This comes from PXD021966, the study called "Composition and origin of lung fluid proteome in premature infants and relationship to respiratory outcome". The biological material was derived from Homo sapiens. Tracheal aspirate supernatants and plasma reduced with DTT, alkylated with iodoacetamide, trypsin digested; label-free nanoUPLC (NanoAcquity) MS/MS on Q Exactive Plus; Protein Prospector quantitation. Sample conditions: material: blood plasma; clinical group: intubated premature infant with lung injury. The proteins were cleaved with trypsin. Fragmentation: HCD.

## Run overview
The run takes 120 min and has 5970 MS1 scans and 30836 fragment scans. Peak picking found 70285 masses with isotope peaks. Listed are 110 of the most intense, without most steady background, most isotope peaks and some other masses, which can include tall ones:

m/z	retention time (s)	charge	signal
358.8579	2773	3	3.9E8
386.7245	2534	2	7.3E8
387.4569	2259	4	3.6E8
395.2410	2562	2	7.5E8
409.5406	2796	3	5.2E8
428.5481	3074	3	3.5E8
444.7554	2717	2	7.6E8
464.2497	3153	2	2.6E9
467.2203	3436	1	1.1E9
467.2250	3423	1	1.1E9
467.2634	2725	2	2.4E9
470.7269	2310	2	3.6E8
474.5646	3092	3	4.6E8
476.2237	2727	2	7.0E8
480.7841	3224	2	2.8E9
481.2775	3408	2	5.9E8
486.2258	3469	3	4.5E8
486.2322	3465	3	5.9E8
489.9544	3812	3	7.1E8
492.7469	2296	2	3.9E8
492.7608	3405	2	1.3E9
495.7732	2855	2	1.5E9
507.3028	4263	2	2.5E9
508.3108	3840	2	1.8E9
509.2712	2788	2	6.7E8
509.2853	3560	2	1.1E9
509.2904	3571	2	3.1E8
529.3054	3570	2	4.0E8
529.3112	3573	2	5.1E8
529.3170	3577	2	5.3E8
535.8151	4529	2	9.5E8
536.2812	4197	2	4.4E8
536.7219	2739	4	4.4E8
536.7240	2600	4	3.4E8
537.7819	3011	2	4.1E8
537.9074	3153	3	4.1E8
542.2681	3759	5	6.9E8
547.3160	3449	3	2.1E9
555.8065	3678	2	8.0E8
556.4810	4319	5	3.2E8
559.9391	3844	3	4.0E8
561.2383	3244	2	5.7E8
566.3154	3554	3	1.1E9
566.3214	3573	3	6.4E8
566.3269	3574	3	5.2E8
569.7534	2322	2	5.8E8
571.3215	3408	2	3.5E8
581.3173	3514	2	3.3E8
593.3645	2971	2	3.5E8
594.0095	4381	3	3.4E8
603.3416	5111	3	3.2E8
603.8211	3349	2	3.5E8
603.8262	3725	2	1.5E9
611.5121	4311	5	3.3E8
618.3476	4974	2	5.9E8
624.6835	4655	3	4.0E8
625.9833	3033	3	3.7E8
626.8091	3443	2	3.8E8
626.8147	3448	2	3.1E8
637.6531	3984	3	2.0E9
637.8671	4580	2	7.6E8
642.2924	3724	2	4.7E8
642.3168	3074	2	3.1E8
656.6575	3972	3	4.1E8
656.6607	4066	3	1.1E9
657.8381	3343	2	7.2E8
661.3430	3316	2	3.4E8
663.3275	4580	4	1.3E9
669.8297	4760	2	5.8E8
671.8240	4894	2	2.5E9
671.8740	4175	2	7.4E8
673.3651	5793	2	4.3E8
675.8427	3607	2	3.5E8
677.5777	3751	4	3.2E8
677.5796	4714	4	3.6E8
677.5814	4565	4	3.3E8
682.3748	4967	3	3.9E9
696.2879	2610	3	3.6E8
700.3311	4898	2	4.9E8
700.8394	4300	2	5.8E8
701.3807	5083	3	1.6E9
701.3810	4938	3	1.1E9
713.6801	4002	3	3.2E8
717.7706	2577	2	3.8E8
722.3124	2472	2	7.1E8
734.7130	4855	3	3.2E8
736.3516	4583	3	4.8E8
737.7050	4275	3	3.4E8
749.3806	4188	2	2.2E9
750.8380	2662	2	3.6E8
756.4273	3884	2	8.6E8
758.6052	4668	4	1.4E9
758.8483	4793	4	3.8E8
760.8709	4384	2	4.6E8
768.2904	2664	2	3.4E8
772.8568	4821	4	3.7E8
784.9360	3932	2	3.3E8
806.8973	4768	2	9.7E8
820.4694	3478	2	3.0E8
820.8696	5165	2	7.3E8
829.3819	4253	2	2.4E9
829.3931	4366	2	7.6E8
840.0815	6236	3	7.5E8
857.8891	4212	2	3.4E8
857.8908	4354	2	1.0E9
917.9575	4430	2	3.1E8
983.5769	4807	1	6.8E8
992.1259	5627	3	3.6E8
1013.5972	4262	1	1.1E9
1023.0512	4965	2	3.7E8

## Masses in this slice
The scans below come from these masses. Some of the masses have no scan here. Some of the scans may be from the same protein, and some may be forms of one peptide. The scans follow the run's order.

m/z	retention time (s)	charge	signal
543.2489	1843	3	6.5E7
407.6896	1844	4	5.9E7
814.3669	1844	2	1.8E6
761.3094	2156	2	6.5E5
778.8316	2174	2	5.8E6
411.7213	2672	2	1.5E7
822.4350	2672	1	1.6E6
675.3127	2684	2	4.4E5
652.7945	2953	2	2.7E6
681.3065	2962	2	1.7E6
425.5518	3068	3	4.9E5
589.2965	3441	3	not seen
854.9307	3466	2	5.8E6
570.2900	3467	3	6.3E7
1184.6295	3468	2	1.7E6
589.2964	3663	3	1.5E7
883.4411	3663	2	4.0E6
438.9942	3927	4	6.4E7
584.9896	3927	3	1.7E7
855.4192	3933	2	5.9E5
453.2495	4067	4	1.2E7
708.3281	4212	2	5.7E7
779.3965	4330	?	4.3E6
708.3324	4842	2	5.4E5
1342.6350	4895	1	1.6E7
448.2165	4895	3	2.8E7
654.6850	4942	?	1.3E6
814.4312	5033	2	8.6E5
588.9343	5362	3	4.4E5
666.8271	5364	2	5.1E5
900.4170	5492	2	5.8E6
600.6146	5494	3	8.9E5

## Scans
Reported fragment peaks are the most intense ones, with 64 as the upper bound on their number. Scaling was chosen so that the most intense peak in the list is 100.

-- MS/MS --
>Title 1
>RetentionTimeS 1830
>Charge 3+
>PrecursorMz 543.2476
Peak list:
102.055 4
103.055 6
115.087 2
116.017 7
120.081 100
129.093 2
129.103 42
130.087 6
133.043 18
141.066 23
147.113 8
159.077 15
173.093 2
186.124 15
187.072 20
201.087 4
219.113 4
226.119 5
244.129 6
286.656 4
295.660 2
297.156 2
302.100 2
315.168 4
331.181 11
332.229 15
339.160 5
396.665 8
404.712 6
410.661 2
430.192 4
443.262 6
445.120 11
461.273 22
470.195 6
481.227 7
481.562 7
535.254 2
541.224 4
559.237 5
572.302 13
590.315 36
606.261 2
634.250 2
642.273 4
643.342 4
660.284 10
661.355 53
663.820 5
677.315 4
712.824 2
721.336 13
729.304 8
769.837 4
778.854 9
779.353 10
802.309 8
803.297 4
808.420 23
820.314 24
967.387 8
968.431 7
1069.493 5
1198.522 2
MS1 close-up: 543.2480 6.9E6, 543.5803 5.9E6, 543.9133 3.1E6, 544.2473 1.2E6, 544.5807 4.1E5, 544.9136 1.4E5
Peak labels: 102.055 [immonium E], 120.081 [immonium F], 129.103 [y(1)-H2O], 130.087 [y(1)-NH3], 133.043 [immonium C(cam)], 147.113 [y(1)], 159.077 [a(2)], 173.093 [AE-CO internal], 186.124 [GK internal], 187.072 [b(2)], 201.087 [AE internal], 219.113 [FA internal], 244.129 [DK internal], 286.656 [y(5)-H2O²⁺], 295.660 [y(5)²⁺], 297.156 [EGK-H2O internal], 302.100 [b(3)], 315.168 [EGK internal], 331.181 [y(6)²⁺], 332.229 [y(3)], 404.712 [y(7)²⁺], 410.661 [b(7)²⁺], 430.192 [b(4)], 443.262 [y(4)-H2O], 461.273 [y(4)], 481.227 [y(12)³⁺], 481.562 [y(12)³⁺ M+1], 535.254 [y(9)²⁺], 541.224 [b(5)-H2O], 559.237 [b(5)], 572.302 [y(5)-H2O], 590.315 [y(5)], 642.273 [b(6)-H2O], 643.342 [y(6)-H2O], 660.284 [b(6)], 661.355 [y(6)], 663.820 [y(11)²⁺], 712.824 [y(12)-NH3²⁺], 721.336 [y(12)²⁺], 769.837 [y(13)-H2O²⁺], 778.854 [y(13)²⁺], 779.353 [y(13)²⁺ M+1], 802.309 [b(7)-H2O], 803.297 [b(7)-NH3], 808.420 [y(7)], 820.314 [b(7)], 967.387 [b(8)], 1069.493 [y(9)]
Sequences that fit:
1. ADDKETC[Carbamidomethyl]FAEEGKK	confident
From: Albumin (ALB, P02768)

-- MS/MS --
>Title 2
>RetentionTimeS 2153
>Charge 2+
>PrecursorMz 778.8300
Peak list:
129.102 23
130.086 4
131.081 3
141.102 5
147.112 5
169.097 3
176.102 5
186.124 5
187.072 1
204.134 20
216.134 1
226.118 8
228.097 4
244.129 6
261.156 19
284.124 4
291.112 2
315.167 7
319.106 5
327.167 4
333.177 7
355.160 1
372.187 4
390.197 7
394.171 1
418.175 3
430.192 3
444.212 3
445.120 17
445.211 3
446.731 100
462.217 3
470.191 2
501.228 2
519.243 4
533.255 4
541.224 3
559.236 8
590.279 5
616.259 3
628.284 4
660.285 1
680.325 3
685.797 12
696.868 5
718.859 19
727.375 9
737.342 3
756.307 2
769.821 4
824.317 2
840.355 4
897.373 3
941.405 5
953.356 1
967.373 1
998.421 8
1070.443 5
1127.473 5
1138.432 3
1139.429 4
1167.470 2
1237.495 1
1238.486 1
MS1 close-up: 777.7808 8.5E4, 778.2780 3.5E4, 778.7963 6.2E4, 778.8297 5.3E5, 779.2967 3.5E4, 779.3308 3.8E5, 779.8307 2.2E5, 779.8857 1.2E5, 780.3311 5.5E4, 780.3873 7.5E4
Against scan 1, the neutral mass is about 71.08 Da lighter. Shared peaks include that scan's b(2), b(4), b(5), b(6), b(8) and y(1). Shifted by that mass: scan 1's y(4) to 390.197 (y(3) here), y(5) to 519.243 (y(4) here), y(6) to 590.279 (y(5) here), y(7) to 737.342 (y(6) here), y(9) to 998.421 (y(8) here).
Peak labels: 129.102 [y(1)-H2O], 130.086 [y(1)-NH3], 147.112 [y(1)], 186.124 [y(2)-H2O], 187.072 [b(2)], 204.134 [y(2)], 372.187 [y(3)-H2O], 390.197 [y(3)], 430.192 [b(4)], 501.228 [y(4)-H2O], 519.243 [y(4)], 541.224 [b(5)-H2O], 559.236 [b(5)], 590.279 [y(5)], 628.284 [y(10)²⁺], 660.285 [b(6)], 685.797 [y(11)²⁺], 737.342 [y(6)], 769.821 [precursor-H2O²⁺], 897.373 [y(7)], 967.373 [b(8)], 998.421 [y(8)], 1127.473 [y(9)], 1167.470 [b(10)]
Sequences that fit:
1. ADDKETC[Carbamidomethyl]FAEE[Carbamidomethyl]GK	tentative
2. ADDKETC[Carbamidomethyl]FAE[Carbamidomethyl]EGK	doubtful
From: Albumin (ALB, P02768), if the peptide is right

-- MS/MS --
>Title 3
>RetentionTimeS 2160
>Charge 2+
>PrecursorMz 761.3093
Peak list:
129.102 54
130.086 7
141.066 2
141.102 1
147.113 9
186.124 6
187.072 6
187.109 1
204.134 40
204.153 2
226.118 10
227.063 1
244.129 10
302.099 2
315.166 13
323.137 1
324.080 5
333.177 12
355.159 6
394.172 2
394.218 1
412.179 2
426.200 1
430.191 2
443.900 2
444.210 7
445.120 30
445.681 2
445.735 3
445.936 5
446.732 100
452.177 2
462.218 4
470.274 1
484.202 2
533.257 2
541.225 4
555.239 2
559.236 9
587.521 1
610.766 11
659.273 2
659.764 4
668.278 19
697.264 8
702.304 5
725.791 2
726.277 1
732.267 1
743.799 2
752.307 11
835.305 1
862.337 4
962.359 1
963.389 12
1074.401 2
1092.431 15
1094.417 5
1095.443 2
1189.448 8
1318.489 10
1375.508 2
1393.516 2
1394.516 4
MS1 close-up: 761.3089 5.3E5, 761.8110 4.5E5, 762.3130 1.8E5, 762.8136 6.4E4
Relative to scan 1, the neutral mass is about 106.12 Da lighter. Recurring here: scan 1's b(2), b(3), b(4), b(5) and y(1). Shifted by that mass, divided by the ion's charge: that scan's y(5) to 484.202 (y(4) here), y(6) to 555.239 (y(5) here), y(7) to 702.304 (y(6) here), y(9) to 963.389 (y(8) here), y(11)²⁺ to 610.766 (y(10)²⁺ here).
Peak labels: 129.102 [y(1)-H2O], 130.086 [y(1)-NH3], 147.113 [y(1)], 186.124 [y(2)-H2O], 187.072 [b(2)], 187.109 [y(2)-NH3], 204.134 [y(2)], 244.129 [DK internal], 302.099 [b(3)], 315.166 [y(3)-H2O], 333.177 [y(3)], 412.179 [b(4)-H2O], 430.191 [b(4)], 484.202 [y(4)], 541.225 [b(5)-H2O], 555.239 [y(5)], 559.236 [b(5)], 610.766 [y(10)²⁺], 659.273 [y(11)-H2O²⁺], 659.764 [y(11)-NH3²⁺], 668.278 [y(11)²⁺], 702.304 [y(6)], 725.791 [y(12)²⁺], 752.307 [precursor-H2O²⁺], 862.337 [y(7)], 963.389 [y(8)], 1092.431 [y(9)], 1189.448 [b(10)], 1318.489 [b(11)], 1375.508 [b(12)]
Sequences that fit:
1. ADDKETC[Carbamidomethyl]FAEEGK plus a sodium ion in place of a proton (+21.982 Da), site not determined	fairly confident
From: Albumin (ALB, P02768)

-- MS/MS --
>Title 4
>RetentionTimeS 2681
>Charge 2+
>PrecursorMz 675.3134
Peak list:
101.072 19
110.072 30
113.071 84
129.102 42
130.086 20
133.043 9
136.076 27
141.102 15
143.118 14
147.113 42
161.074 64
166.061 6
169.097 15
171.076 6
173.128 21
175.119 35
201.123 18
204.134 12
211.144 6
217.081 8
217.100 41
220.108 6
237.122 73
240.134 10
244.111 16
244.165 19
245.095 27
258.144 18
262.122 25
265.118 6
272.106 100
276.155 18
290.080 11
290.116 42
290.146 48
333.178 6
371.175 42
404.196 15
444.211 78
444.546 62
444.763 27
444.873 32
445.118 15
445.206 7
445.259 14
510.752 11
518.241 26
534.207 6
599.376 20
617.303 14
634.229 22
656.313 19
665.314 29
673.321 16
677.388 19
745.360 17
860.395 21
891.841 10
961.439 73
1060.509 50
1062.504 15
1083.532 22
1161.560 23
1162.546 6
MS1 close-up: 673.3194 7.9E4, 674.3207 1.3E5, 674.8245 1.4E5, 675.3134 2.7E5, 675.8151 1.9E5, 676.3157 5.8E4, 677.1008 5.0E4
Peak labels: 101.072 [immonium Q], 129.102 [y(1)-H2O], 130.086 [y(1)-NH3], 133.043 [immonium C(cam)], 147.113 [y(1)], 161.074 [a(1)], 244.165 [y(2)], 262.122 [a(2)], 272.106 [b(2)-H2O], 290.116 [b(2)], 371.175 [b(3)-H2O], 404.196 [y(3)], 444.211 [VTDQ internal], 518.241 [y(4)], 617.303 [y(5)], 745.360 [y(6)], 860.395 [y(7)], 961.439 [y(8)], 1060.509 [y(9)], 1161.560 [y(10)]
Sequences that fit:
1. [Carbamidomethyl]-MTVTDQVNC[Carbamidomethyl]PK	leaning
2. M[Carbamidomethyl]TVTDQVNC[Carbamidomethyl]PK	doubtful
From: Apolipoprotein D (APOD, P05090)

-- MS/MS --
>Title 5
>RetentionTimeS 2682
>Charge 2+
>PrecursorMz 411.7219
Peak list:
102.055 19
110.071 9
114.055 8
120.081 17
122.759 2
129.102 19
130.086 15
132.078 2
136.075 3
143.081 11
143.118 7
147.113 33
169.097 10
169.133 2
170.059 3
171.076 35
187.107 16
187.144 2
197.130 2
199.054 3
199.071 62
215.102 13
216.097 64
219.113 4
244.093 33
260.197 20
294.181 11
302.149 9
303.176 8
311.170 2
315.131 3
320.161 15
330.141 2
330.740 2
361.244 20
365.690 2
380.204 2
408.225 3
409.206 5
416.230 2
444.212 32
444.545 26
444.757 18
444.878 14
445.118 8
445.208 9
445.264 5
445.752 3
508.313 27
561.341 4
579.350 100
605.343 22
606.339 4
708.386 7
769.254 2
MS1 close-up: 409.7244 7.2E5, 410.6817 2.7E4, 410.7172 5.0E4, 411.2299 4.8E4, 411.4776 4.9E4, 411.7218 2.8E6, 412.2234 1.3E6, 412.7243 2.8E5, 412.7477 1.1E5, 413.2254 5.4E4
Peak labels: 120.081 [immonium F], 129.102 [y(1)-H2O], 130.086 [y(1)-NH3], 147.113 [y(1)], 216.097 [a(2)], 244.093 [b(2)], 260.197 [y(2)], 302.149 [ATF-H2O internal], 315.131 [b(3)], 320.161 [ATF internal], 508.313 [y(4)], 561.341 [y(5)-H2O], 579.350 [y(5)]
Sequences that fit:
1. DQATFIK	fairly confident
From: Dystroglycan 1 (DAG1, Q14118)

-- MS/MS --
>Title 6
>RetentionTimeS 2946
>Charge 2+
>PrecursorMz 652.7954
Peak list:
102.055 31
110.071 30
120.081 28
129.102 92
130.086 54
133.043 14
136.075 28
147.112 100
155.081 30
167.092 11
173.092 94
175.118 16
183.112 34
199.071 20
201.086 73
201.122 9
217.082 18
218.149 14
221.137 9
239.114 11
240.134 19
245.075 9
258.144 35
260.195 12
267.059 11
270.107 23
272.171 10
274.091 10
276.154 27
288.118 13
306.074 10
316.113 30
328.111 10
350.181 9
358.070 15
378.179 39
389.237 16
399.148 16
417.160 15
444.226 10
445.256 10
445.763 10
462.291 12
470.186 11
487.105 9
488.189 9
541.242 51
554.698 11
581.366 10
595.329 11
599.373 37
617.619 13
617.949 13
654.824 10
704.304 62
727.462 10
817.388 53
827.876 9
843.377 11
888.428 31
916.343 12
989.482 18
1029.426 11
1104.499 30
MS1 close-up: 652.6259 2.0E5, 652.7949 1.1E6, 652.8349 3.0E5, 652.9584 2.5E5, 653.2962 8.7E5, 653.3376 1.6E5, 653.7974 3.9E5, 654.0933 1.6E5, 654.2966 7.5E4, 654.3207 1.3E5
Peak labels: 102.055 [immonium E], 129.102 [y(1)-H2O], 130.086 [y(1)-NH3], 133.043 [immonium C(cam)], 136.075 [immonium Y], 147.112 [y(1)], 173.092 [a(2)], 199.071 [DT-H2O internal], 201.086 [b(2)], 201.122 [y(2)-NH3], 217.082 [DT internal], 218.149 [y(2)], 245.075 [ED internal], 288.118 [a(3)], 316.113 [b(3)], 378.179 [y(3)], 399.148 [b(4)-H2O], 417.160 [b(4)], 470.186 [b(5)-H2O], 541.242 [y(4)], 704.304 [y(5)], 817.388 [y(6)], 888.428 [y(7)], 989.482 [y(8)], 1104.499 [y(9)]
Sequences that fit:
1. AEDTALYYC[Carbamidomethyl]AK	confident
From: Immunoglobulin heavy variable 3-43D (IGHV3-43D, P0DP04) (or a close relative)

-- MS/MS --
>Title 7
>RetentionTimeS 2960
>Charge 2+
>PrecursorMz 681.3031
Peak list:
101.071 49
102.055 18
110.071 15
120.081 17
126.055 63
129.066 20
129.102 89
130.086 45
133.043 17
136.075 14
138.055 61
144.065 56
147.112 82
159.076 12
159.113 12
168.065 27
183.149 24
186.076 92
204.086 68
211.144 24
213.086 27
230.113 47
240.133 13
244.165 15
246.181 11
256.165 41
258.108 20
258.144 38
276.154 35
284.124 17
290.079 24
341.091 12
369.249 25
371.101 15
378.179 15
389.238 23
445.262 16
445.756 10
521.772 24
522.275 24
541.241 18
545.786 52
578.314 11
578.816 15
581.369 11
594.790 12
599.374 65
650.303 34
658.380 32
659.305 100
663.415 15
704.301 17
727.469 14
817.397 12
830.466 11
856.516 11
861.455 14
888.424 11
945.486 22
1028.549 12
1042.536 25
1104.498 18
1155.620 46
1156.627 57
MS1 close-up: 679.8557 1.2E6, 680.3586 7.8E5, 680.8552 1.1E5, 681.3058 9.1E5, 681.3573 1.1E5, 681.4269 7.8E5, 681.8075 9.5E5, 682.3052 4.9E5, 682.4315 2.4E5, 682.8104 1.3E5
Relative to scan 6, the neutral mass is about 57.02 Da heavier. Shared peaks include scan 6's y(1), y(3), y(4), y(5), y(6), y(7) and y(9). Moved by the same mass: scan 6's b(2) to 258.108.
Peak labels: 101.071 [a(1)], 102.055 [immonium E], 129.066 [b(1)], 129.102 [y(1)-H2O], 130.086 [y(1)-NH3], 133.043 [immonium C(cam)], 136.075 [immonium Y], 147.112 [y(1)], 230.113 [a(2)], 258.108 [b(2)], 378.179 [y(3)], 541.241 [y(4)], 704.301 [y(5)], 817.397 [y(6)], 888.424 [y(7)], 1104.498 [y(9)]
Sequences that fit:
1. [Carbamidomethyl]-AEDTALYYC[Carbamidomethyl]AK	leaning
2. AE[Carbamidomethyl]DTALYYC[Carbamidomethyl]AK	doubtful
From: Immunoglobulin heavy variable 3-43D (IGHV3-43D, P0DP04) (or a close relative)

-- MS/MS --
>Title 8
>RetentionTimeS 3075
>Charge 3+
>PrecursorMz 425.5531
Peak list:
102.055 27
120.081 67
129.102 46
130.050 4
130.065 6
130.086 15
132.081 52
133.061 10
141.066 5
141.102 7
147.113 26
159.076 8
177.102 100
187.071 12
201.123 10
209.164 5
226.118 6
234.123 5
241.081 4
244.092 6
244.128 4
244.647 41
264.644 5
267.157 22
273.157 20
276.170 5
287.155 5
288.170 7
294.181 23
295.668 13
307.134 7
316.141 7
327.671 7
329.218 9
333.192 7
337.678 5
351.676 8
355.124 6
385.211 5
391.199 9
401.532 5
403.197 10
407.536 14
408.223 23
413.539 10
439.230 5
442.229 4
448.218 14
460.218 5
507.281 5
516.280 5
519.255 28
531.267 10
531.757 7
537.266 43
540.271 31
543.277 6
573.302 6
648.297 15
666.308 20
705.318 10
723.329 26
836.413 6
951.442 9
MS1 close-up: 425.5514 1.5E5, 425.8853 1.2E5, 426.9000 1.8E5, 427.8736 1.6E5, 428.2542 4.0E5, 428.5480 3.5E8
Peak labels: none made
Sequences that fit: no peptide assigned

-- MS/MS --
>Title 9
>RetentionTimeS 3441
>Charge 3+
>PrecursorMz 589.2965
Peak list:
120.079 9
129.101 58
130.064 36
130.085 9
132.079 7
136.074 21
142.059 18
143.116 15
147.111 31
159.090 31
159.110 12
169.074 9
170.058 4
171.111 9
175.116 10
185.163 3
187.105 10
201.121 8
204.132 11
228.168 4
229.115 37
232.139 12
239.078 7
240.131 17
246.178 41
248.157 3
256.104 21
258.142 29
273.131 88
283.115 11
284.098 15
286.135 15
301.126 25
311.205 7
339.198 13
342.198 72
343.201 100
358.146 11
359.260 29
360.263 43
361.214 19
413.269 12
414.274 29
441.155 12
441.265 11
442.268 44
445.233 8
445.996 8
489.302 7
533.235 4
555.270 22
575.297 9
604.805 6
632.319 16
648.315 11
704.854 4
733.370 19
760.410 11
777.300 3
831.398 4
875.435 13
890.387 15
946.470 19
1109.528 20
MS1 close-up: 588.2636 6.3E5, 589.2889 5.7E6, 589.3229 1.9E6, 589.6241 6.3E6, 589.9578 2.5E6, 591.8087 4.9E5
Peak labels: 129.101 [y(1)-H2O], 130.085 [y(1)-NH3], 136.074 [immonium Y], 147.111 [y(1)], 159.090 [immonium W], 240.131 [GLS-H2O internal], 248.157 [y(2)], 258.142 [GLS internal], 273.131 [a(2)], 283.115 [b(2)-H2O], 284.098 [b(2)-NH3], 301.126 [b(2)], 358.146 [b(3)], 555.270 [y(9)²⁺], 604.805 [y(10)²⁺], 632.319 [y(5)], 648.315 [y(11)²⁺], 704.854 [y(12)²⁺], 733.370 [y(13)²⁺], 760.410 [y(6)], 875.435 [y(7)], 946.470 [y(8)], 1109.528 [y(9)]
Sequences that fit:
1. NWGLSVYADKPE[Carbamidomethyl]TTK	tentative
2. NWGLSVYADK[Carbamidomethyl]PETTK	doubtful
From: Alpha-1-acid glycoprotein 1 (ORM1, P02763), if the peptide is right

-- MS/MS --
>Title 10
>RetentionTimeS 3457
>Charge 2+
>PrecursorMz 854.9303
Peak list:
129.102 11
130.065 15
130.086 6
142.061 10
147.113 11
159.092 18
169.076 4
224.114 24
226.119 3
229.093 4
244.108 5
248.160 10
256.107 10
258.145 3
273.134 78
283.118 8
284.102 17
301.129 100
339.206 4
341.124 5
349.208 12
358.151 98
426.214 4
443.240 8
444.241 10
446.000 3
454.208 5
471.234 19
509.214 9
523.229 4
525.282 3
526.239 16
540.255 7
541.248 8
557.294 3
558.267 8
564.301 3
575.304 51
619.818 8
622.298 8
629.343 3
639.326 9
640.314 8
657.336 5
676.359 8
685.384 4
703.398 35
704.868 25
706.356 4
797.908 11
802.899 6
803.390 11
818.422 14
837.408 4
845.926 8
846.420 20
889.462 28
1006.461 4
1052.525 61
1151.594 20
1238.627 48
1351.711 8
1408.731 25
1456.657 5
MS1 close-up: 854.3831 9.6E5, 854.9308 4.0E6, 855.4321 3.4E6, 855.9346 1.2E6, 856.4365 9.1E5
Peak labels: 129.102 [y(1)-H2O], 130.086 [y(1)-NH3], 147.113 [y(1)], 159.092 [immonium W], 244.108 [WG internal], 248.160 [y(2)], 258.145 [GLS internal], 273.134 [a(2)], 283.118 [b(2)-H2O], 284.102 [b(2)-NH3], 301.129 [b(2)], 341.124 [b(3)-NH3], 349.208 [y(3)], 358.151 [b(3)], 443.240 [a(4)], 454.208 [b(4)-NH3], 471.234 [b(4)], 540.255 [b(5)-H2O], 557.294 [y(5)-H2O], 558.267 [b(5)], 575.304 [y(5)], 619.818 [y(11)²⁺], 629.343 [a(6)], 639.326 [b(6)-H2O], 640.314 [b(6)-NH3], 657.336 [b(6)], 676.359 [y(12)²⁺], 685.384 [y(6)-H2O], 703.398 [y(6)], 704.868 [y(13)²⁺], 797.908 [y(14)²⁺], 818.422 [y(7)], 845.926 [precursor-H2O²⁺], 846.420 [precursor-NH3²⁺], 889.462 [y(8)], 1006.461 [b(9)], 1052.525 [y(9)], 1151.594 [y(10)], 1238.627 [y(11)], 1351.711 [y(12)], 1408.731 [y(13)]
Sequences that fit:
1. NWGLSVYADKPETTK	confident
From: Alpha-1-acid glycoprotein 1 (ORM1, P02763)

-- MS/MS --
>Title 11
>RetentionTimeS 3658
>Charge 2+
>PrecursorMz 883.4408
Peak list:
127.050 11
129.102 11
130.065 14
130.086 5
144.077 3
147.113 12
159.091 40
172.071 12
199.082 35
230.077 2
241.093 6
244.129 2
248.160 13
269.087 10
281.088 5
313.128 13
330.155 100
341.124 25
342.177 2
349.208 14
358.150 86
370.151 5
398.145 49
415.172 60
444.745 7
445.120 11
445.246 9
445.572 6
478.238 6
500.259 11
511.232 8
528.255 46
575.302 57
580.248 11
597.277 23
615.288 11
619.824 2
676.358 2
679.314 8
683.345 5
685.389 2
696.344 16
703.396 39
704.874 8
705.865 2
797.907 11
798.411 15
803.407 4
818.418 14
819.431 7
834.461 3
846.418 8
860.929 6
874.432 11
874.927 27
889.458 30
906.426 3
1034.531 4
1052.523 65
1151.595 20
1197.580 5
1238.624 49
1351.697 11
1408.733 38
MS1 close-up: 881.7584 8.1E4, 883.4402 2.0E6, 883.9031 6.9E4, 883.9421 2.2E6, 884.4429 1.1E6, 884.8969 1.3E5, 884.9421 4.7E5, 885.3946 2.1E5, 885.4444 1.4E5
Relative to scan 10, this peptide measures about 57.02 Da heavier. Shared peaks include scan 10's y(9), y(10), y(11), y(12), y(12)²⁺, y(13), y(13)²⁺ and y(14)²⁺. Shifted by that mass: scan 10's b(2) to 358.150, b(3) to 415.172, b(4) to 528.255, b(5) to 615.288.
Peak labels: 129.102 [y(1)-H2O], 130.086 [y(1)-NH3], 144.077 [a(1)], 147.113 [y(1)], 159.091 [immonium W], 172.071 [b(1)], 244.129 [DK internal], 248.160 [y(2)], 330.155 [a(2)], 341.124 [b(2)-NH3], 349.208 [y(3)], 358.150 [b(2)], 398.145 [b(3)-NH3], 415.172 [b(3)], 500.259 [a(4)], 511.232 [b(4)-NH3], 528.255 [b(4)], 575.302 [y(5)], 597.277 [b(5)-H2O], 615.288 [b(5)], 676.358 [y(12)²⁺], 685.389 [y(6)-H2O], 696.344 [b(6)-H2O], 703.396 [y(6)], 704.874 [y(13)²⁺], 797.907 [y(14)²⁺], 798.411 [y(14)²⁺ M+1], 818.418 [y(7)], 874.432 [precursor-H2O²⁺], 874.927 [precursor-NH3²⁺], 889.458 [y(8)], 1052.523 [y(9)], 1151.595 [y(10)], 1238.624 [y(11)], 1351.697 [y(12)], 1408.733 [y(13)]
Sequences that fit:
1. [Carbamidomethyl]-NWGLSVYADKPETTK	leaning
From: Alpha-1-acid glycoprotein 1 (ORM1, P02763), if the peptide is right

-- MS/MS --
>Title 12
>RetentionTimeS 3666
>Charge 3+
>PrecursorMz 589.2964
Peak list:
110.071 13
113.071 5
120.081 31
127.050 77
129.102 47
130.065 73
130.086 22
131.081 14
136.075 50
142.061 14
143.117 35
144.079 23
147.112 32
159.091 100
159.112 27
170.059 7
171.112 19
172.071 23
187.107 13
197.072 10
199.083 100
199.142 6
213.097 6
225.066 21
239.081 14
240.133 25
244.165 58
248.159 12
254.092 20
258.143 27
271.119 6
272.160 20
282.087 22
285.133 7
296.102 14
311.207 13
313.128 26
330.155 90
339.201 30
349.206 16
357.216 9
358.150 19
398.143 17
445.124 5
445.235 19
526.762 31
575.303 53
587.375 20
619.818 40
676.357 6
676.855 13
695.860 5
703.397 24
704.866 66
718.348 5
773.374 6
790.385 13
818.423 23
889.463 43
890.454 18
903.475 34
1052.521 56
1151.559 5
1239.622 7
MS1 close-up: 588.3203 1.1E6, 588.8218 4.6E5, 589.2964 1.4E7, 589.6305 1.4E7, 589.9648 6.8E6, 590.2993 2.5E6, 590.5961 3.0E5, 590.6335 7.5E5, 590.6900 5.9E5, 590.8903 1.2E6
Against scan 10, the neutral mass is about 57.02 Da heavier. Recurring here: scan 10's y(5), y(6), y(7), y(8), y(9), y(11)²⁺, y(12)²⁺ and y(13)²⁺. Moved by the same mass: that scan's b(2) to 358.150.
Peak labels: 129.102 [y(1)-H2O], 130.086 [y(1)-NH3], 136.075 [immonium Y], 143.117 [GL-CO internal], 144.079 [a(1)], 147.112 [y(1)], 159.091 [immonium W], 159.112 [SV-CO internal], 171.112 [GL internal], 172.071 [b(1)], 187.107 [SV internal], 240.133 [GLS-H2O internal], 248.159 [y(2)], 258.143 [GLS internal], 330.155 [a(2)], 349.206 [y(3)], 358.150 [b(2)], 398.143 [b(3)-NH3], 445.235 [y(8)²⁺], 526.762 [y(9)²⁺], 575.303 [y(5)], 619.818 [y(11)²⁺], 676.357 [y(12)²⁺], 695.860 [y(13)-H2O²⁺], 703.397 [y(6)], 704.866 [y(13)²⁺], 818.423 [y(7)], 889.463 [y(8)], 1052.521 [y(9)]
Sequences that fit:
1. [Carbamidomethyl]-NWGLSVYADKPETTK	leaning
From: Alpha-1-acid glycoprotein 1 (ORM1, P02763), if the peptide is right

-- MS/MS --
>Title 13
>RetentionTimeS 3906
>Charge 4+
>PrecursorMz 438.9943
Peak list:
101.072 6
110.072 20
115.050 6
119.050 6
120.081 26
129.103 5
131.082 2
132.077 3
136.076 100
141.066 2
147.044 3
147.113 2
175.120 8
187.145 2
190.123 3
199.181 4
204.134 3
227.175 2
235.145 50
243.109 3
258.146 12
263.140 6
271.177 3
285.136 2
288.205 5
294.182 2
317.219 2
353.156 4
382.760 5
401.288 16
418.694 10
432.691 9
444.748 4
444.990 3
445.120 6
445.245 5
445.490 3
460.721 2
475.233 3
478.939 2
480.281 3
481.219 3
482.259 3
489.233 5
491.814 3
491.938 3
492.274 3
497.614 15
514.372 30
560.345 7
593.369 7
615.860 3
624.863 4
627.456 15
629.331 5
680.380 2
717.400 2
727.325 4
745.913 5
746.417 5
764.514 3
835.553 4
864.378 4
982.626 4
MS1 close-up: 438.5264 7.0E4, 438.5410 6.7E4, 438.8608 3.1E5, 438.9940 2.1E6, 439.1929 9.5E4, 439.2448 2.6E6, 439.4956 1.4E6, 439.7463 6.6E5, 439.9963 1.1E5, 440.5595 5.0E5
Peak labels: 101.072 [immonium Q], 110.072 [immonium H], 115.050 [GG internal], 120.081 [immonium F], 136.076 [immonium Y], 175.120 [y(1)], 199.181 [LL-CO internal], 227.175 [LL internal], 235.145 [a(2)], 243.109 [GGQ internal], 263.140 [b(2)], 271.177 [y(2)-NH3], 285.136 [HF internal], 288.205 [y(2)], 382.760 [y(6)²⁺], 401.288 [y(3)], 491.814 [y(8)²⁺], 497.614 [y(13)³⁺], 514.372 [y(4)], 560.345 [y(9)²⁺], 615.860 [y(10)-H2O²⁺], 624.863 [y(10)²⁺], 627.456 [y(5)], 680.380 [y(11)-NH3²⁺], 717.400 [y(12)²⁺], 745.913 [y(13)²⁺], 746.417 [y(13)²⁺ M+1], 764.514 [y(6)], 835.553 [y(7)], 982.626 [y(8)]
Sequences that fit:
1. YVGGQEHFAHLLILR	confident
From: Alpha-1-acid glycoprotein 1 (ORM1, P02763)

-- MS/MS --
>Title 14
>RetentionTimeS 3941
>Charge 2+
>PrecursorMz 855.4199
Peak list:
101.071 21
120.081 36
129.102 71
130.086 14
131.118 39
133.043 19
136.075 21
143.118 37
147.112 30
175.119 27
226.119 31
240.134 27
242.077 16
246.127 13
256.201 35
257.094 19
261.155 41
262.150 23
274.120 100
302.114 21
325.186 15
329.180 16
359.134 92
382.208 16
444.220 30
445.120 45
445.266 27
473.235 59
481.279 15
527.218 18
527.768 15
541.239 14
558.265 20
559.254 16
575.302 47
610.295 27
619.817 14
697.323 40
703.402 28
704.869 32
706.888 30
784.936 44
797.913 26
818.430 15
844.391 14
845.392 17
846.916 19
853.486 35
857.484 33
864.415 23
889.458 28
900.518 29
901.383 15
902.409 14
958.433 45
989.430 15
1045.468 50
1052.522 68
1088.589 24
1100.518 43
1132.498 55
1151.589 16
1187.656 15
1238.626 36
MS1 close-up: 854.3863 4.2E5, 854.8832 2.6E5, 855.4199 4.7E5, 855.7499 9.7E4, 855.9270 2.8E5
Against scan 10, the neutral mass is about 0.98 Da heavier. The peaks in common include scan 10's y(7), y(8), y(9), y(10), y(11), y(11)²⁺, y(13)²⁺ and y(14)²⁺. Shifted by that mass: scan 10's b(2) to 302.114, b(3) to 359.134, b(5) to 559.254.
Peak labels: 129.102 [y(1)-H2O], 130.086 [y(1)-NH3], 136.075 [immonium Y], 147.112 [y(1)], 274.120 [a(2)], 302.114 [b(2)], 359.134 [b(3)], 541.239 [b(5)-H2O], 559.254 [b(5)], 575.302 [y(5)], 619.817 [y(11)²⁺], 703.402 [y(6)], 704.869 [y(13)²⁺], 797.913 [y(14)²⁺], 818.430 [y(7)], 846.916 [precursor-NH3²⁺], 889.458 [y(8)], 989.430 [b(9)-H2O], 1052.522 [y(9)], 1151.589 [y(10)], 1238.626 [y(11)]
Sequences that fit:
1. N[Deamidated]WGLSVYADKPETTK	confident
From: Alpha-1-acid glycoprotein 1 (ORM1, P02763)

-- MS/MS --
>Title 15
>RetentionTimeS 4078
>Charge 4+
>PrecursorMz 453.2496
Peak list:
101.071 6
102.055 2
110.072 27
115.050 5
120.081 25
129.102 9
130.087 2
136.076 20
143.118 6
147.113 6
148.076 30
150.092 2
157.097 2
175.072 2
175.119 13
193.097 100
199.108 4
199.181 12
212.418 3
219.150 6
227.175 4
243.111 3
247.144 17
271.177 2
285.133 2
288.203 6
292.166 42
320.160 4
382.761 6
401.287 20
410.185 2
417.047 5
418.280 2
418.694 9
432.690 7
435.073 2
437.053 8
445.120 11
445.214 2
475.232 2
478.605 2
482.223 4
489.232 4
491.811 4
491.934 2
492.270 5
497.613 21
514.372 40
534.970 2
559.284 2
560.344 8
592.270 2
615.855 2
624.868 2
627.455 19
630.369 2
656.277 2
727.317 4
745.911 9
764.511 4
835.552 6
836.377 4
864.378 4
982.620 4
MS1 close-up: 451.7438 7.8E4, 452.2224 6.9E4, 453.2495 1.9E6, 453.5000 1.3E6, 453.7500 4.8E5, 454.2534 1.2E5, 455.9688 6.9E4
Compared with scan 13, this peptide measures about 57.02 Da heavier. Recurring here: scan 13's y(6)²⁺, y(7), y(8), y(8)²⁺, y(9)²⁺, y(10)²⁺, y(13)²⁺ and y(13)³⁺. Shifted by that mass: scan 13's b(2) to 320.160.
Peak labels: 101.071 [immonium Q], 102.055 [immonium E], 110.072 [immonium H], 115.050 [GG internal], 120.081 [immonium F], 129.102 [VG-CO internal], 136.076 [immonium Y], 157.097 [VG internal], 175.119 [y(1)], 193.097 [a(1)], 199.181 [LL-CO internal], 227.175 [LL internal], 243.111 [GGQ internal], 271.177 [y(2)-NH3], 285.133 [HF internal], 288.203 [y(2)], 292.166 [a(2)], 320.160 [b(2)], 382.761 [y(6)²⁺], 401.287 [y(3)], 418.280 [y(7)²⁺], 478.605 [y(12)³⁺], 491.811 [y(8)²⁺], 497.613 [y(13)³⁺], 514.372 [y(4)], 560.344 [y(9)²⁺], 592.270 [b(10)²⁺], 615.855 [y(10)-H2O²⁺], 624.868 [y(10)²⁺], 627.455 [y(5)], 745.911 [y(13)²⁺], 764.511 [y(6)], 835.552 [y(7)], 982.620 [y(8)]
Sequences that fit:
1. [Carbamidomethyl]-YVGGQEHFAHLLILR	leaning
From: Alpha-1-acid glycoprotein 1 (ORM1, P02763), if the peptide is right

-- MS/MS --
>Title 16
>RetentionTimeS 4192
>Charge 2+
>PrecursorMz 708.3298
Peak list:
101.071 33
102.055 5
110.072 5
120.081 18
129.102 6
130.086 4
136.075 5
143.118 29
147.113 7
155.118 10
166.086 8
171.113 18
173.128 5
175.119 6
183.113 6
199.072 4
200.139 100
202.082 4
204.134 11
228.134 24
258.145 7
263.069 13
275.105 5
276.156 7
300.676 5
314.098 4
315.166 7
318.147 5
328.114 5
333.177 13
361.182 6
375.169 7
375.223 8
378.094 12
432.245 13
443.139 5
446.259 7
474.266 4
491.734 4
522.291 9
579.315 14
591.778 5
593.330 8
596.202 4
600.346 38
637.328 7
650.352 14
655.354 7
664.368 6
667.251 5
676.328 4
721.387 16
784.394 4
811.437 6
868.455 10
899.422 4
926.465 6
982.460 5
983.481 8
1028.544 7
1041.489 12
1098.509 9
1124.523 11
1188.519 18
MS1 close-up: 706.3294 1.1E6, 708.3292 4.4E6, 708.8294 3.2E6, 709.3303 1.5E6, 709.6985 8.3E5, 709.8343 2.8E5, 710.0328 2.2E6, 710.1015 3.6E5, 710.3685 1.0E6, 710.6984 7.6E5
Peak labels: 101.071 [a(1)], 102.055 [immonium E], 120.081 [immonium F], 129.102 [y(1)-H2O], 130.086 [y(1)-NH3], 147.113 [y(1)], 200.139 [a(2)], 228.134 [b(2)], 258.145 [y(2)-H2O], 263.069 [M[Oxidation]D internal], 276.156 [y(2)], 375.169 [b(3)], 375.223 [y(3)], 378.094 [M[Oxidation]DD internal], 522.291 [y(4)], 593.330 [y(5)], 664.368 [y(6)], 676.328 [precursor-CH4SO²⁺], 811.437 [y(7)], 926.465 [y(8)], 1041.489 [y(9)], 1124.523 [y(10)-CH4SO], 1188.519 [y(10)]
Sequences that fit:
1. [Carbamidomethyl]-AVM[Oxidation]DDFAAFVEK	leaning
2. AVM[Oxidation]DDFAAFVE[Carbamidomethyl]K	doubtful
From: Albumin (ALB, P02768), if the peptide is right

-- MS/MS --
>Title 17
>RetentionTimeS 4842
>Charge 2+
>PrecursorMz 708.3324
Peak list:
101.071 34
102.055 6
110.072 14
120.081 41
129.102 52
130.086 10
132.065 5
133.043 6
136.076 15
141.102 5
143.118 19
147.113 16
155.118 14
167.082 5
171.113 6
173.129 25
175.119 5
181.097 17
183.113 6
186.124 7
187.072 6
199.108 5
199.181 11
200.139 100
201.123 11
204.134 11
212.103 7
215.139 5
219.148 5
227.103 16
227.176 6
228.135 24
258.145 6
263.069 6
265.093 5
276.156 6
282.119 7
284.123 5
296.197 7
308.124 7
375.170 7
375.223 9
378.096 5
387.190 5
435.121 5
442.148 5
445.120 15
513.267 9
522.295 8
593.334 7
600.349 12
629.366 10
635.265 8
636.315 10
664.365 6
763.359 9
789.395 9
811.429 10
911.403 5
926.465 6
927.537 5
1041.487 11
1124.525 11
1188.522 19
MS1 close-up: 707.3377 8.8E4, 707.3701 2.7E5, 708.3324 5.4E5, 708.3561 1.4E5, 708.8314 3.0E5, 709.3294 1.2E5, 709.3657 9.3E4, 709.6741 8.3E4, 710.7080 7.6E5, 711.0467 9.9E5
Peak labels: 101.071 [a(1)], 102.055 [immonium E], 120.081 [immonium F], 129.102 [y(1)-H2O], 130.086 [y(1)-NH3], 147.113 [y(1)], 200.139 [a(2)], 228.135 [b(2)], 258.145 [y(2)-H2O], 263.069 [M[Oxidation]D internal], 276.156 [y(2)], 375.170 [b(3)], 375.223 [y(3)], 378.096 [M[Oxidation]DD internal], 522.295 [y(4)], 593.334 [y(5)], 664.365 [y(6)], 811.429 [y(7)], 926.465 [y(8)], 1041.487 [y(9)], 1124.525 [y(10)-CH4SO], 1188.522 [y(10)]
Sequences that fit:
1. [Carbamidomethyl]-AVM[Oxidation]DDFAAFVEK	leaning
From: Albumin (ALB, P02768), if the peptide is right

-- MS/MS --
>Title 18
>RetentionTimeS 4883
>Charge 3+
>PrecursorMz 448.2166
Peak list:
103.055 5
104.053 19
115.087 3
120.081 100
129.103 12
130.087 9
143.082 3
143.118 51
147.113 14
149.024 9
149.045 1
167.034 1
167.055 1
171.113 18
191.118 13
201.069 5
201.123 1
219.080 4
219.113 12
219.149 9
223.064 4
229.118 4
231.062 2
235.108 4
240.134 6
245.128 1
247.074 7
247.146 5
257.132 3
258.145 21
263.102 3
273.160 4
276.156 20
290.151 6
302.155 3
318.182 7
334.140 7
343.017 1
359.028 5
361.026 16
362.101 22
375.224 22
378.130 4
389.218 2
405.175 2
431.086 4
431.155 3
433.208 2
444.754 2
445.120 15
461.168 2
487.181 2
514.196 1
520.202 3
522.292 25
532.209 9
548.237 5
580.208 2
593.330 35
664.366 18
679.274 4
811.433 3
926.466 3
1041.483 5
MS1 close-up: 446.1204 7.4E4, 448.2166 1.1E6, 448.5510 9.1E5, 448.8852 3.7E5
Peak labels: 104.053 [immonium M], 115.087 [AA-CO internal], 120.081 [immonium F], 129.103 [y(1)-H2O], 130.087 [y(1)-NH3], 143.082 [AA internal], 143.118 [a(2)], 147.113 [y(1)], 171.113 [b(2)], 191.118 [FA-CO internal], 201.123 [VE-CO internal], 219.080 [MD-CO internal], 219.113 [FA internal], 219.149 [FV-CO internal], 229.118 [VE internal], 231.062 [DD internal], 235.108 [DF-CO internal], 247.074 [MD internal], 247.146 [FV internal], 258.145 [y(2)-H2O], 263.102 [DF internal], 276.156 [y(2)], 290.151 [FAA internal], 302.155 [b(3)], 318.182 [AFV internal], 334.140 [DFA internal], 362.101 [MDD internal], 375.224 [y(3)], 378.130 [DDF internal], 389.218 [AAFV internal], 405.175 [DFAA internal], 461.168 [VMDD internal], 514.196 [b(5)-H2O], 522.292 [y(4)], 532.209 [b(5)], 593.330 [y(5)], 664.366 [y(6)], 679.274 [b(6)], 811.433 [y(7)], 926.466 [y(8)], 1041.483 [y(9)]
Sequences that fit:
1. AVMDDFAAFVEK	confident
From: Albumin (ALB, P02768)

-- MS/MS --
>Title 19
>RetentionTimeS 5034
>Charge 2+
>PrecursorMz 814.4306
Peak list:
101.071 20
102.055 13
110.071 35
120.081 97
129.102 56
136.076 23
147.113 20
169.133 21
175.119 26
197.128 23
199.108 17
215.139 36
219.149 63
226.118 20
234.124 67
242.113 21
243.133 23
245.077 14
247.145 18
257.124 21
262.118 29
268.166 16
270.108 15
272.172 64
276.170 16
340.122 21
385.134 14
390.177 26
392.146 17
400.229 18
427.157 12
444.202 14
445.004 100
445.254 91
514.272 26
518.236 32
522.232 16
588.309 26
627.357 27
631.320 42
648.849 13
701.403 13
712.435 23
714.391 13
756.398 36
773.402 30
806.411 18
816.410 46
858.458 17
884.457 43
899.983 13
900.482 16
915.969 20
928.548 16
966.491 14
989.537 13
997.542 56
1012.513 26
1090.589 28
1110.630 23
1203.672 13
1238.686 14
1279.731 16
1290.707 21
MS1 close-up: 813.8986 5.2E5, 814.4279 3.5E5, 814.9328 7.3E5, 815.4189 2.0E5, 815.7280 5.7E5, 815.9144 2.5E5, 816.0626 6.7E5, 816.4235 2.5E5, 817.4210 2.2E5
Peak labels: 101.071 [immonium Q], 102.055 [immonium E], 120.081 [immonium F], 175.119 [y(1)], 234.124 [a(2)], 262.118 [b(2)], 272.172 [y(2)], 390.177 [b(3)], 400.229 [y(3)], 514.272 [y(4)], 518.236 [b(4)], 627.357 [y(5)], 631.320 [b(5)], 756.398 [y(6)], 884.457 [y(7)], 997.542 [y(8)], 1110.630 [y(9)], 1238.686 [y(10)]
Sequences that fit:
1. [Carbamidomethyl]-GFQQLLQELNQPR	leaning
From: Plasma serine protease inhibitor (SERPINA5, P05154), if the peptide is right

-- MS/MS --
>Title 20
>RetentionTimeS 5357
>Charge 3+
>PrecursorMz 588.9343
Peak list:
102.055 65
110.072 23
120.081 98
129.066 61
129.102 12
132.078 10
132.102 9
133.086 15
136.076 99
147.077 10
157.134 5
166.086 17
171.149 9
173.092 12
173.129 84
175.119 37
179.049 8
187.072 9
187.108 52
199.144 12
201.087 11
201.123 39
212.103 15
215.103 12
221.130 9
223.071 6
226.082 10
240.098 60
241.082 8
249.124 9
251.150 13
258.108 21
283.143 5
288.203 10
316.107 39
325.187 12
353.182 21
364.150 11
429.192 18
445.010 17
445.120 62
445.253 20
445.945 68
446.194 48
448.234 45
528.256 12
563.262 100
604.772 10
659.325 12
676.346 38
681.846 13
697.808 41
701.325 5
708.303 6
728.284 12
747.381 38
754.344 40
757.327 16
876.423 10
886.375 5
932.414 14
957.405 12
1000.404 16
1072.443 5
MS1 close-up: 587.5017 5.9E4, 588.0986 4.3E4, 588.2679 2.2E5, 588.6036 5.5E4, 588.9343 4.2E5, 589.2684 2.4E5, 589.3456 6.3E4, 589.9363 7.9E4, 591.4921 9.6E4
Peak labels: 102.055 [a(1)], 120.081 [immonium F], 136.076 [immonium Y], 175.119 [y(1)], 187.072 [GE internal], 223.071 [E[Cation:Na]A internal], 240.098 [b(2)-H2O], 241.082 [b(2)-NH3], 258.108 [b(2)], 288.203 [y(2)], 353.182 [b(3)-H2O], 448.234 [y(3)], 563.262 [y(4)], 604.772 [y(9)²⁺], 659.325 [y(5)-NH3], 676.346 [y(5)], 697.808 [y(11)²⁺], 747.381 [y(6)], 754.344 [y(12)²⁺], 1000.404 [b(8)-H2O]
Sequences that fit:
1. EQLGEFYEALDC[Carbamidomethyl]LR and a sodium ion in place of a proton (+21.982 Da), position not fixed by the fragments	fairly confident
From: Alpha-1-acid glycoprotein 1 (ORM1, P02763)

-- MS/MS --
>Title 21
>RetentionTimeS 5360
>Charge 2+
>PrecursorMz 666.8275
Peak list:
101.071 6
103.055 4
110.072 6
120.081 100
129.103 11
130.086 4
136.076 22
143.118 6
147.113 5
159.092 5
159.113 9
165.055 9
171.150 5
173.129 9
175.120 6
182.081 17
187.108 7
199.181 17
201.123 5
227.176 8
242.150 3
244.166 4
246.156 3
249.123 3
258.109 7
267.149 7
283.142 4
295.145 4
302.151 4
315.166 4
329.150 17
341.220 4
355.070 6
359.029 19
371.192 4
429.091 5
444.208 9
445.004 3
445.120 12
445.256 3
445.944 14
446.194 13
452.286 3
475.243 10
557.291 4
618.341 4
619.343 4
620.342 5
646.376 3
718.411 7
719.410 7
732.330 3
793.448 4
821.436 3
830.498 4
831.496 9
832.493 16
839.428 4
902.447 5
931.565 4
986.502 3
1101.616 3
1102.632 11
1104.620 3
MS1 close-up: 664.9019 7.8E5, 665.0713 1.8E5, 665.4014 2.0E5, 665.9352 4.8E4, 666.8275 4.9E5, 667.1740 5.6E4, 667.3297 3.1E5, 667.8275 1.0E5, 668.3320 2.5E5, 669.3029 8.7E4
Peak labels: 101.071 [immonium Q], 120.081 [immonium F], 136.076 [immonium Y], 159.113 [a(2)], 182.081 [y(1)], 187.108 [b(2)], 315.166 [b(3)], 329.150 [y(2)], 371.192 [QEI internal], 444.208 [b(4)], 557.291 [b(5)], 839.428 [b(8)-H2O], 986.502 [b(9)-H2O]
Sequences that fit:
1. SVQEIQATFFY	confident
From: Alpha-1-acid glycoprotein 1 (ORM1, P02763) (or a close relative)

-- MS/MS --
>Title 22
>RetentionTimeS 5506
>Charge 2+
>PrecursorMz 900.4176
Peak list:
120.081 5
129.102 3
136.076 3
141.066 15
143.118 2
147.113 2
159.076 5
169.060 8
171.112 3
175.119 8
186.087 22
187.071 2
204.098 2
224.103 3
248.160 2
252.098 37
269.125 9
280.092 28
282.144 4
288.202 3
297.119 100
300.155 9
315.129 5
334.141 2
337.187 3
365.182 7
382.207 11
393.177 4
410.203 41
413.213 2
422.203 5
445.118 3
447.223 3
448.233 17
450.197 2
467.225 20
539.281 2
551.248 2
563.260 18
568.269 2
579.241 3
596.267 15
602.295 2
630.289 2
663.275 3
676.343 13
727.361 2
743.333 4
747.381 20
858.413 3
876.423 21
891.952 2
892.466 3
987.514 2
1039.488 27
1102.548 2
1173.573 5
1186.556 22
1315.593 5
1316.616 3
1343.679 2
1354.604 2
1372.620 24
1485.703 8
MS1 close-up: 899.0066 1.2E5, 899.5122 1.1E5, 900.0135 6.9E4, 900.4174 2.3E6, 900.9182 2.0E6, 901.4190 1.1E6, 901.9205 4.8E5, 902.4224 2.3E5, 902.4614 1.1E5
Compared with scan 20, the neutral mass is about 35.04 Da heavier. Recurring here: scan 20's y(1), y(2), y(3), y(4), y(5) and y(6).
Peak labels: 120.081 [immonium F], 136.076 [immonium Y], 143.118 [LG-CO internal], 159.076 [a(1)], 169.060 [GE-H2O internal], 171.112 [LG internal], 175.119 [y(1)], 187.071 [GE internal], 282.144 [LGE-H2O internal], 288.202 [y(2)], 297.119 [b(2)-H2O], 300.155 [LGE internal], 315.129 [b(2)], 334.141 [GEF internal], 410.203 [b(3)-H2O], 447.223 [LGEF internal], 448.233 [y(3)], 467.225 [b(4)-H2O], 563.260 [y(4)], 596.267 [b(5)-H2O], 676.343 [y(5)], 743.333 [b(6)-H2O], 747.381 [y(6)], 858.413 [y(7)-H2O], 876.423 [y(7)], 1039.488 [y(8)], 1186.556 [y(9)], 1315.593 [y(10)], 1354.604 [y(11)-H2O], 1372.620 [y(11)], 1485.703 [y(12)]
Sequences that fit:
1. E[Carbamidomethyl]QLGEFYEALDC[Carbamidomethyl]LR	fairly confident
From: Alpha-1-acid glycoprotein 1 (ORM1, P02763)

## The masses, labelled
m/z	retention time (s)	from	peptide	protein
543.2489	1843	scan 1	ADDKETC[Carbamidomethyl]FAEEGKK	ALB
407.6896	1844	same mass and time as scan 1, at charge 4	ADDKETC[Carbamidomethyl]FAEEGKK	ALB
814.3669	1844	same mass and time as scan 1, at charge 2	ADDKETC[Carbamidomethyl]FAEEGKK	ALB
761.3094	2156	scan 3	ADDKETC[Carbamidomethyl]FAEEGK + a sodium ion in place of a proton (+21.982 Da) (site open)	ALB
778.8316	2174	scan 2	ADDKETC[Carbamidomethyl]FAEE[Carbamidomethyl]GK (uncertain)	ALB, if the peptide is right
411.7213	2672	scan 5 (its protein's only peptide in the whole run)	DQATFIK	DAG1 (rests on one peptide)
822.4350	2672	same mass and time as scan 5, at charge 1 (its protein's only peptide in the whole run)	DQATFIK	DAG1 (rests on one peptide)
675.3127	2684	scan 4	[Carbamidomethyl]-MTVTDQVNC[Carbamidomethyl]PK (site uncertain)	APOD
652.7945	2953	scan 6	AEDTALYYC[Carbamidomethyl]AK	IGHV3-43D (or a close relative)
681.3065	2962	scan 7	[Carbamidomethyl]-AEDTALYYC[Carbamidomethyl]AK (site uncertain)	IGHV3-43D (or a close relative)
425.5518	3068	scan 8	unlabelled	-
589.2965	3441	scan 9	NWGLSVYADKPE[Carbamidomethyl]TTK (only a guess)	ORM1, if the peptide is right
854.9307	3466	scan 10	NWGLSVYADKPETTK	ORM1
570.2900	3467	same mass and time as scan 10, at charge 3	NWGLSVYADKPETTK	ORM1
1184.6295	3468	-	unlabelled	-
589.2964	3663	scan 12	[Carbamidomethyl]-NWGLSVYADKPETTK (uncertain)	ORM1, if the peptide is right
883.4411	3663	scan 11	[Carbamidomethyl]-NWGLSVYADKPETTK (uncertain)	ORM1, if the peptide is right
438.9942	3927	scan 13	YVGGQEHFAHLLILR	ORM1
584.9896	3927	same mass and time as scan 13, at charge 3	YVGGQEHFAHLLILR	ORM1
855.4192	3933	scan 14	N[Deamidated]WGLSVYADKPETTK	ORM1
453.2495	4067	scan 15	[Carbamidomethyl]-YVGGQEHFAHLLILR (uncertain)	ORM1, if the peptide is right
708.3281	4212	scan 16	[Carbamidomethyl]-AVM[Oxidation]DDFAAFVEK (uncertain)	ALB, if the peptide is right
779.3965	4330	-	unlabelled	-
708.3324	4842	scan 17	[Carbamidomethyl]-AVM[Oxidation]DDFAAFVEK (uncertain)	ALB, if the peptide is right
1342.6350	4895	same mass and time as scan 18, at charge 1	AVMDDFAAFVEK	ALB
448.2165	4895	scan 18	AVMDDFAAFVEK	ALB
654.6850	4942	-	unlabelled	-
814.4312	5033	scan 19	[Carbamidomethyl]-GFQQLLQELNQPR (uncertain)	SERPINA5, if the peptide is right
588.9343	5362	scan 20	EQLGEFYEALDC[Carbamidomethyl]LR, carrying a sodium ion in place of a proton (+21.982 Da) at an undetermined site	ORM1
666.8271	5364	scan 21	SVQEIQATFFY	ORM1 (or a close relative)
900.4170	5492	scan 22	E[Carbamidomethyl]QLGEFYEALDC[Carbamidomethyl]LR	ORM1
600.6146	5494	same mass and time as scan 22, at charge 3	E[Carbamidomethyl]QLGEFYEALDC[Carbamidomethyl]LR	ORM1

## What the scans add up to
- Scans 1, 3 and 18: 3 peptides of Albumin (ALB, P02768). These scans cover residues 570-581 and 585-598 of its 609 residues. Scans 2, 16 and 17 may belong here too.
- Scans 10, 13, 14, 20, 21 and 22: 4 peptides of Alpha-1-acid glycoprotein 1 (ORM1, P02763). These scans cover residues 58-68, 109-123 and 139-167 of its 201 residues. 1 of the peptides could also come from a close relative. Scans 9, 11, 12 and 15 may belong here too.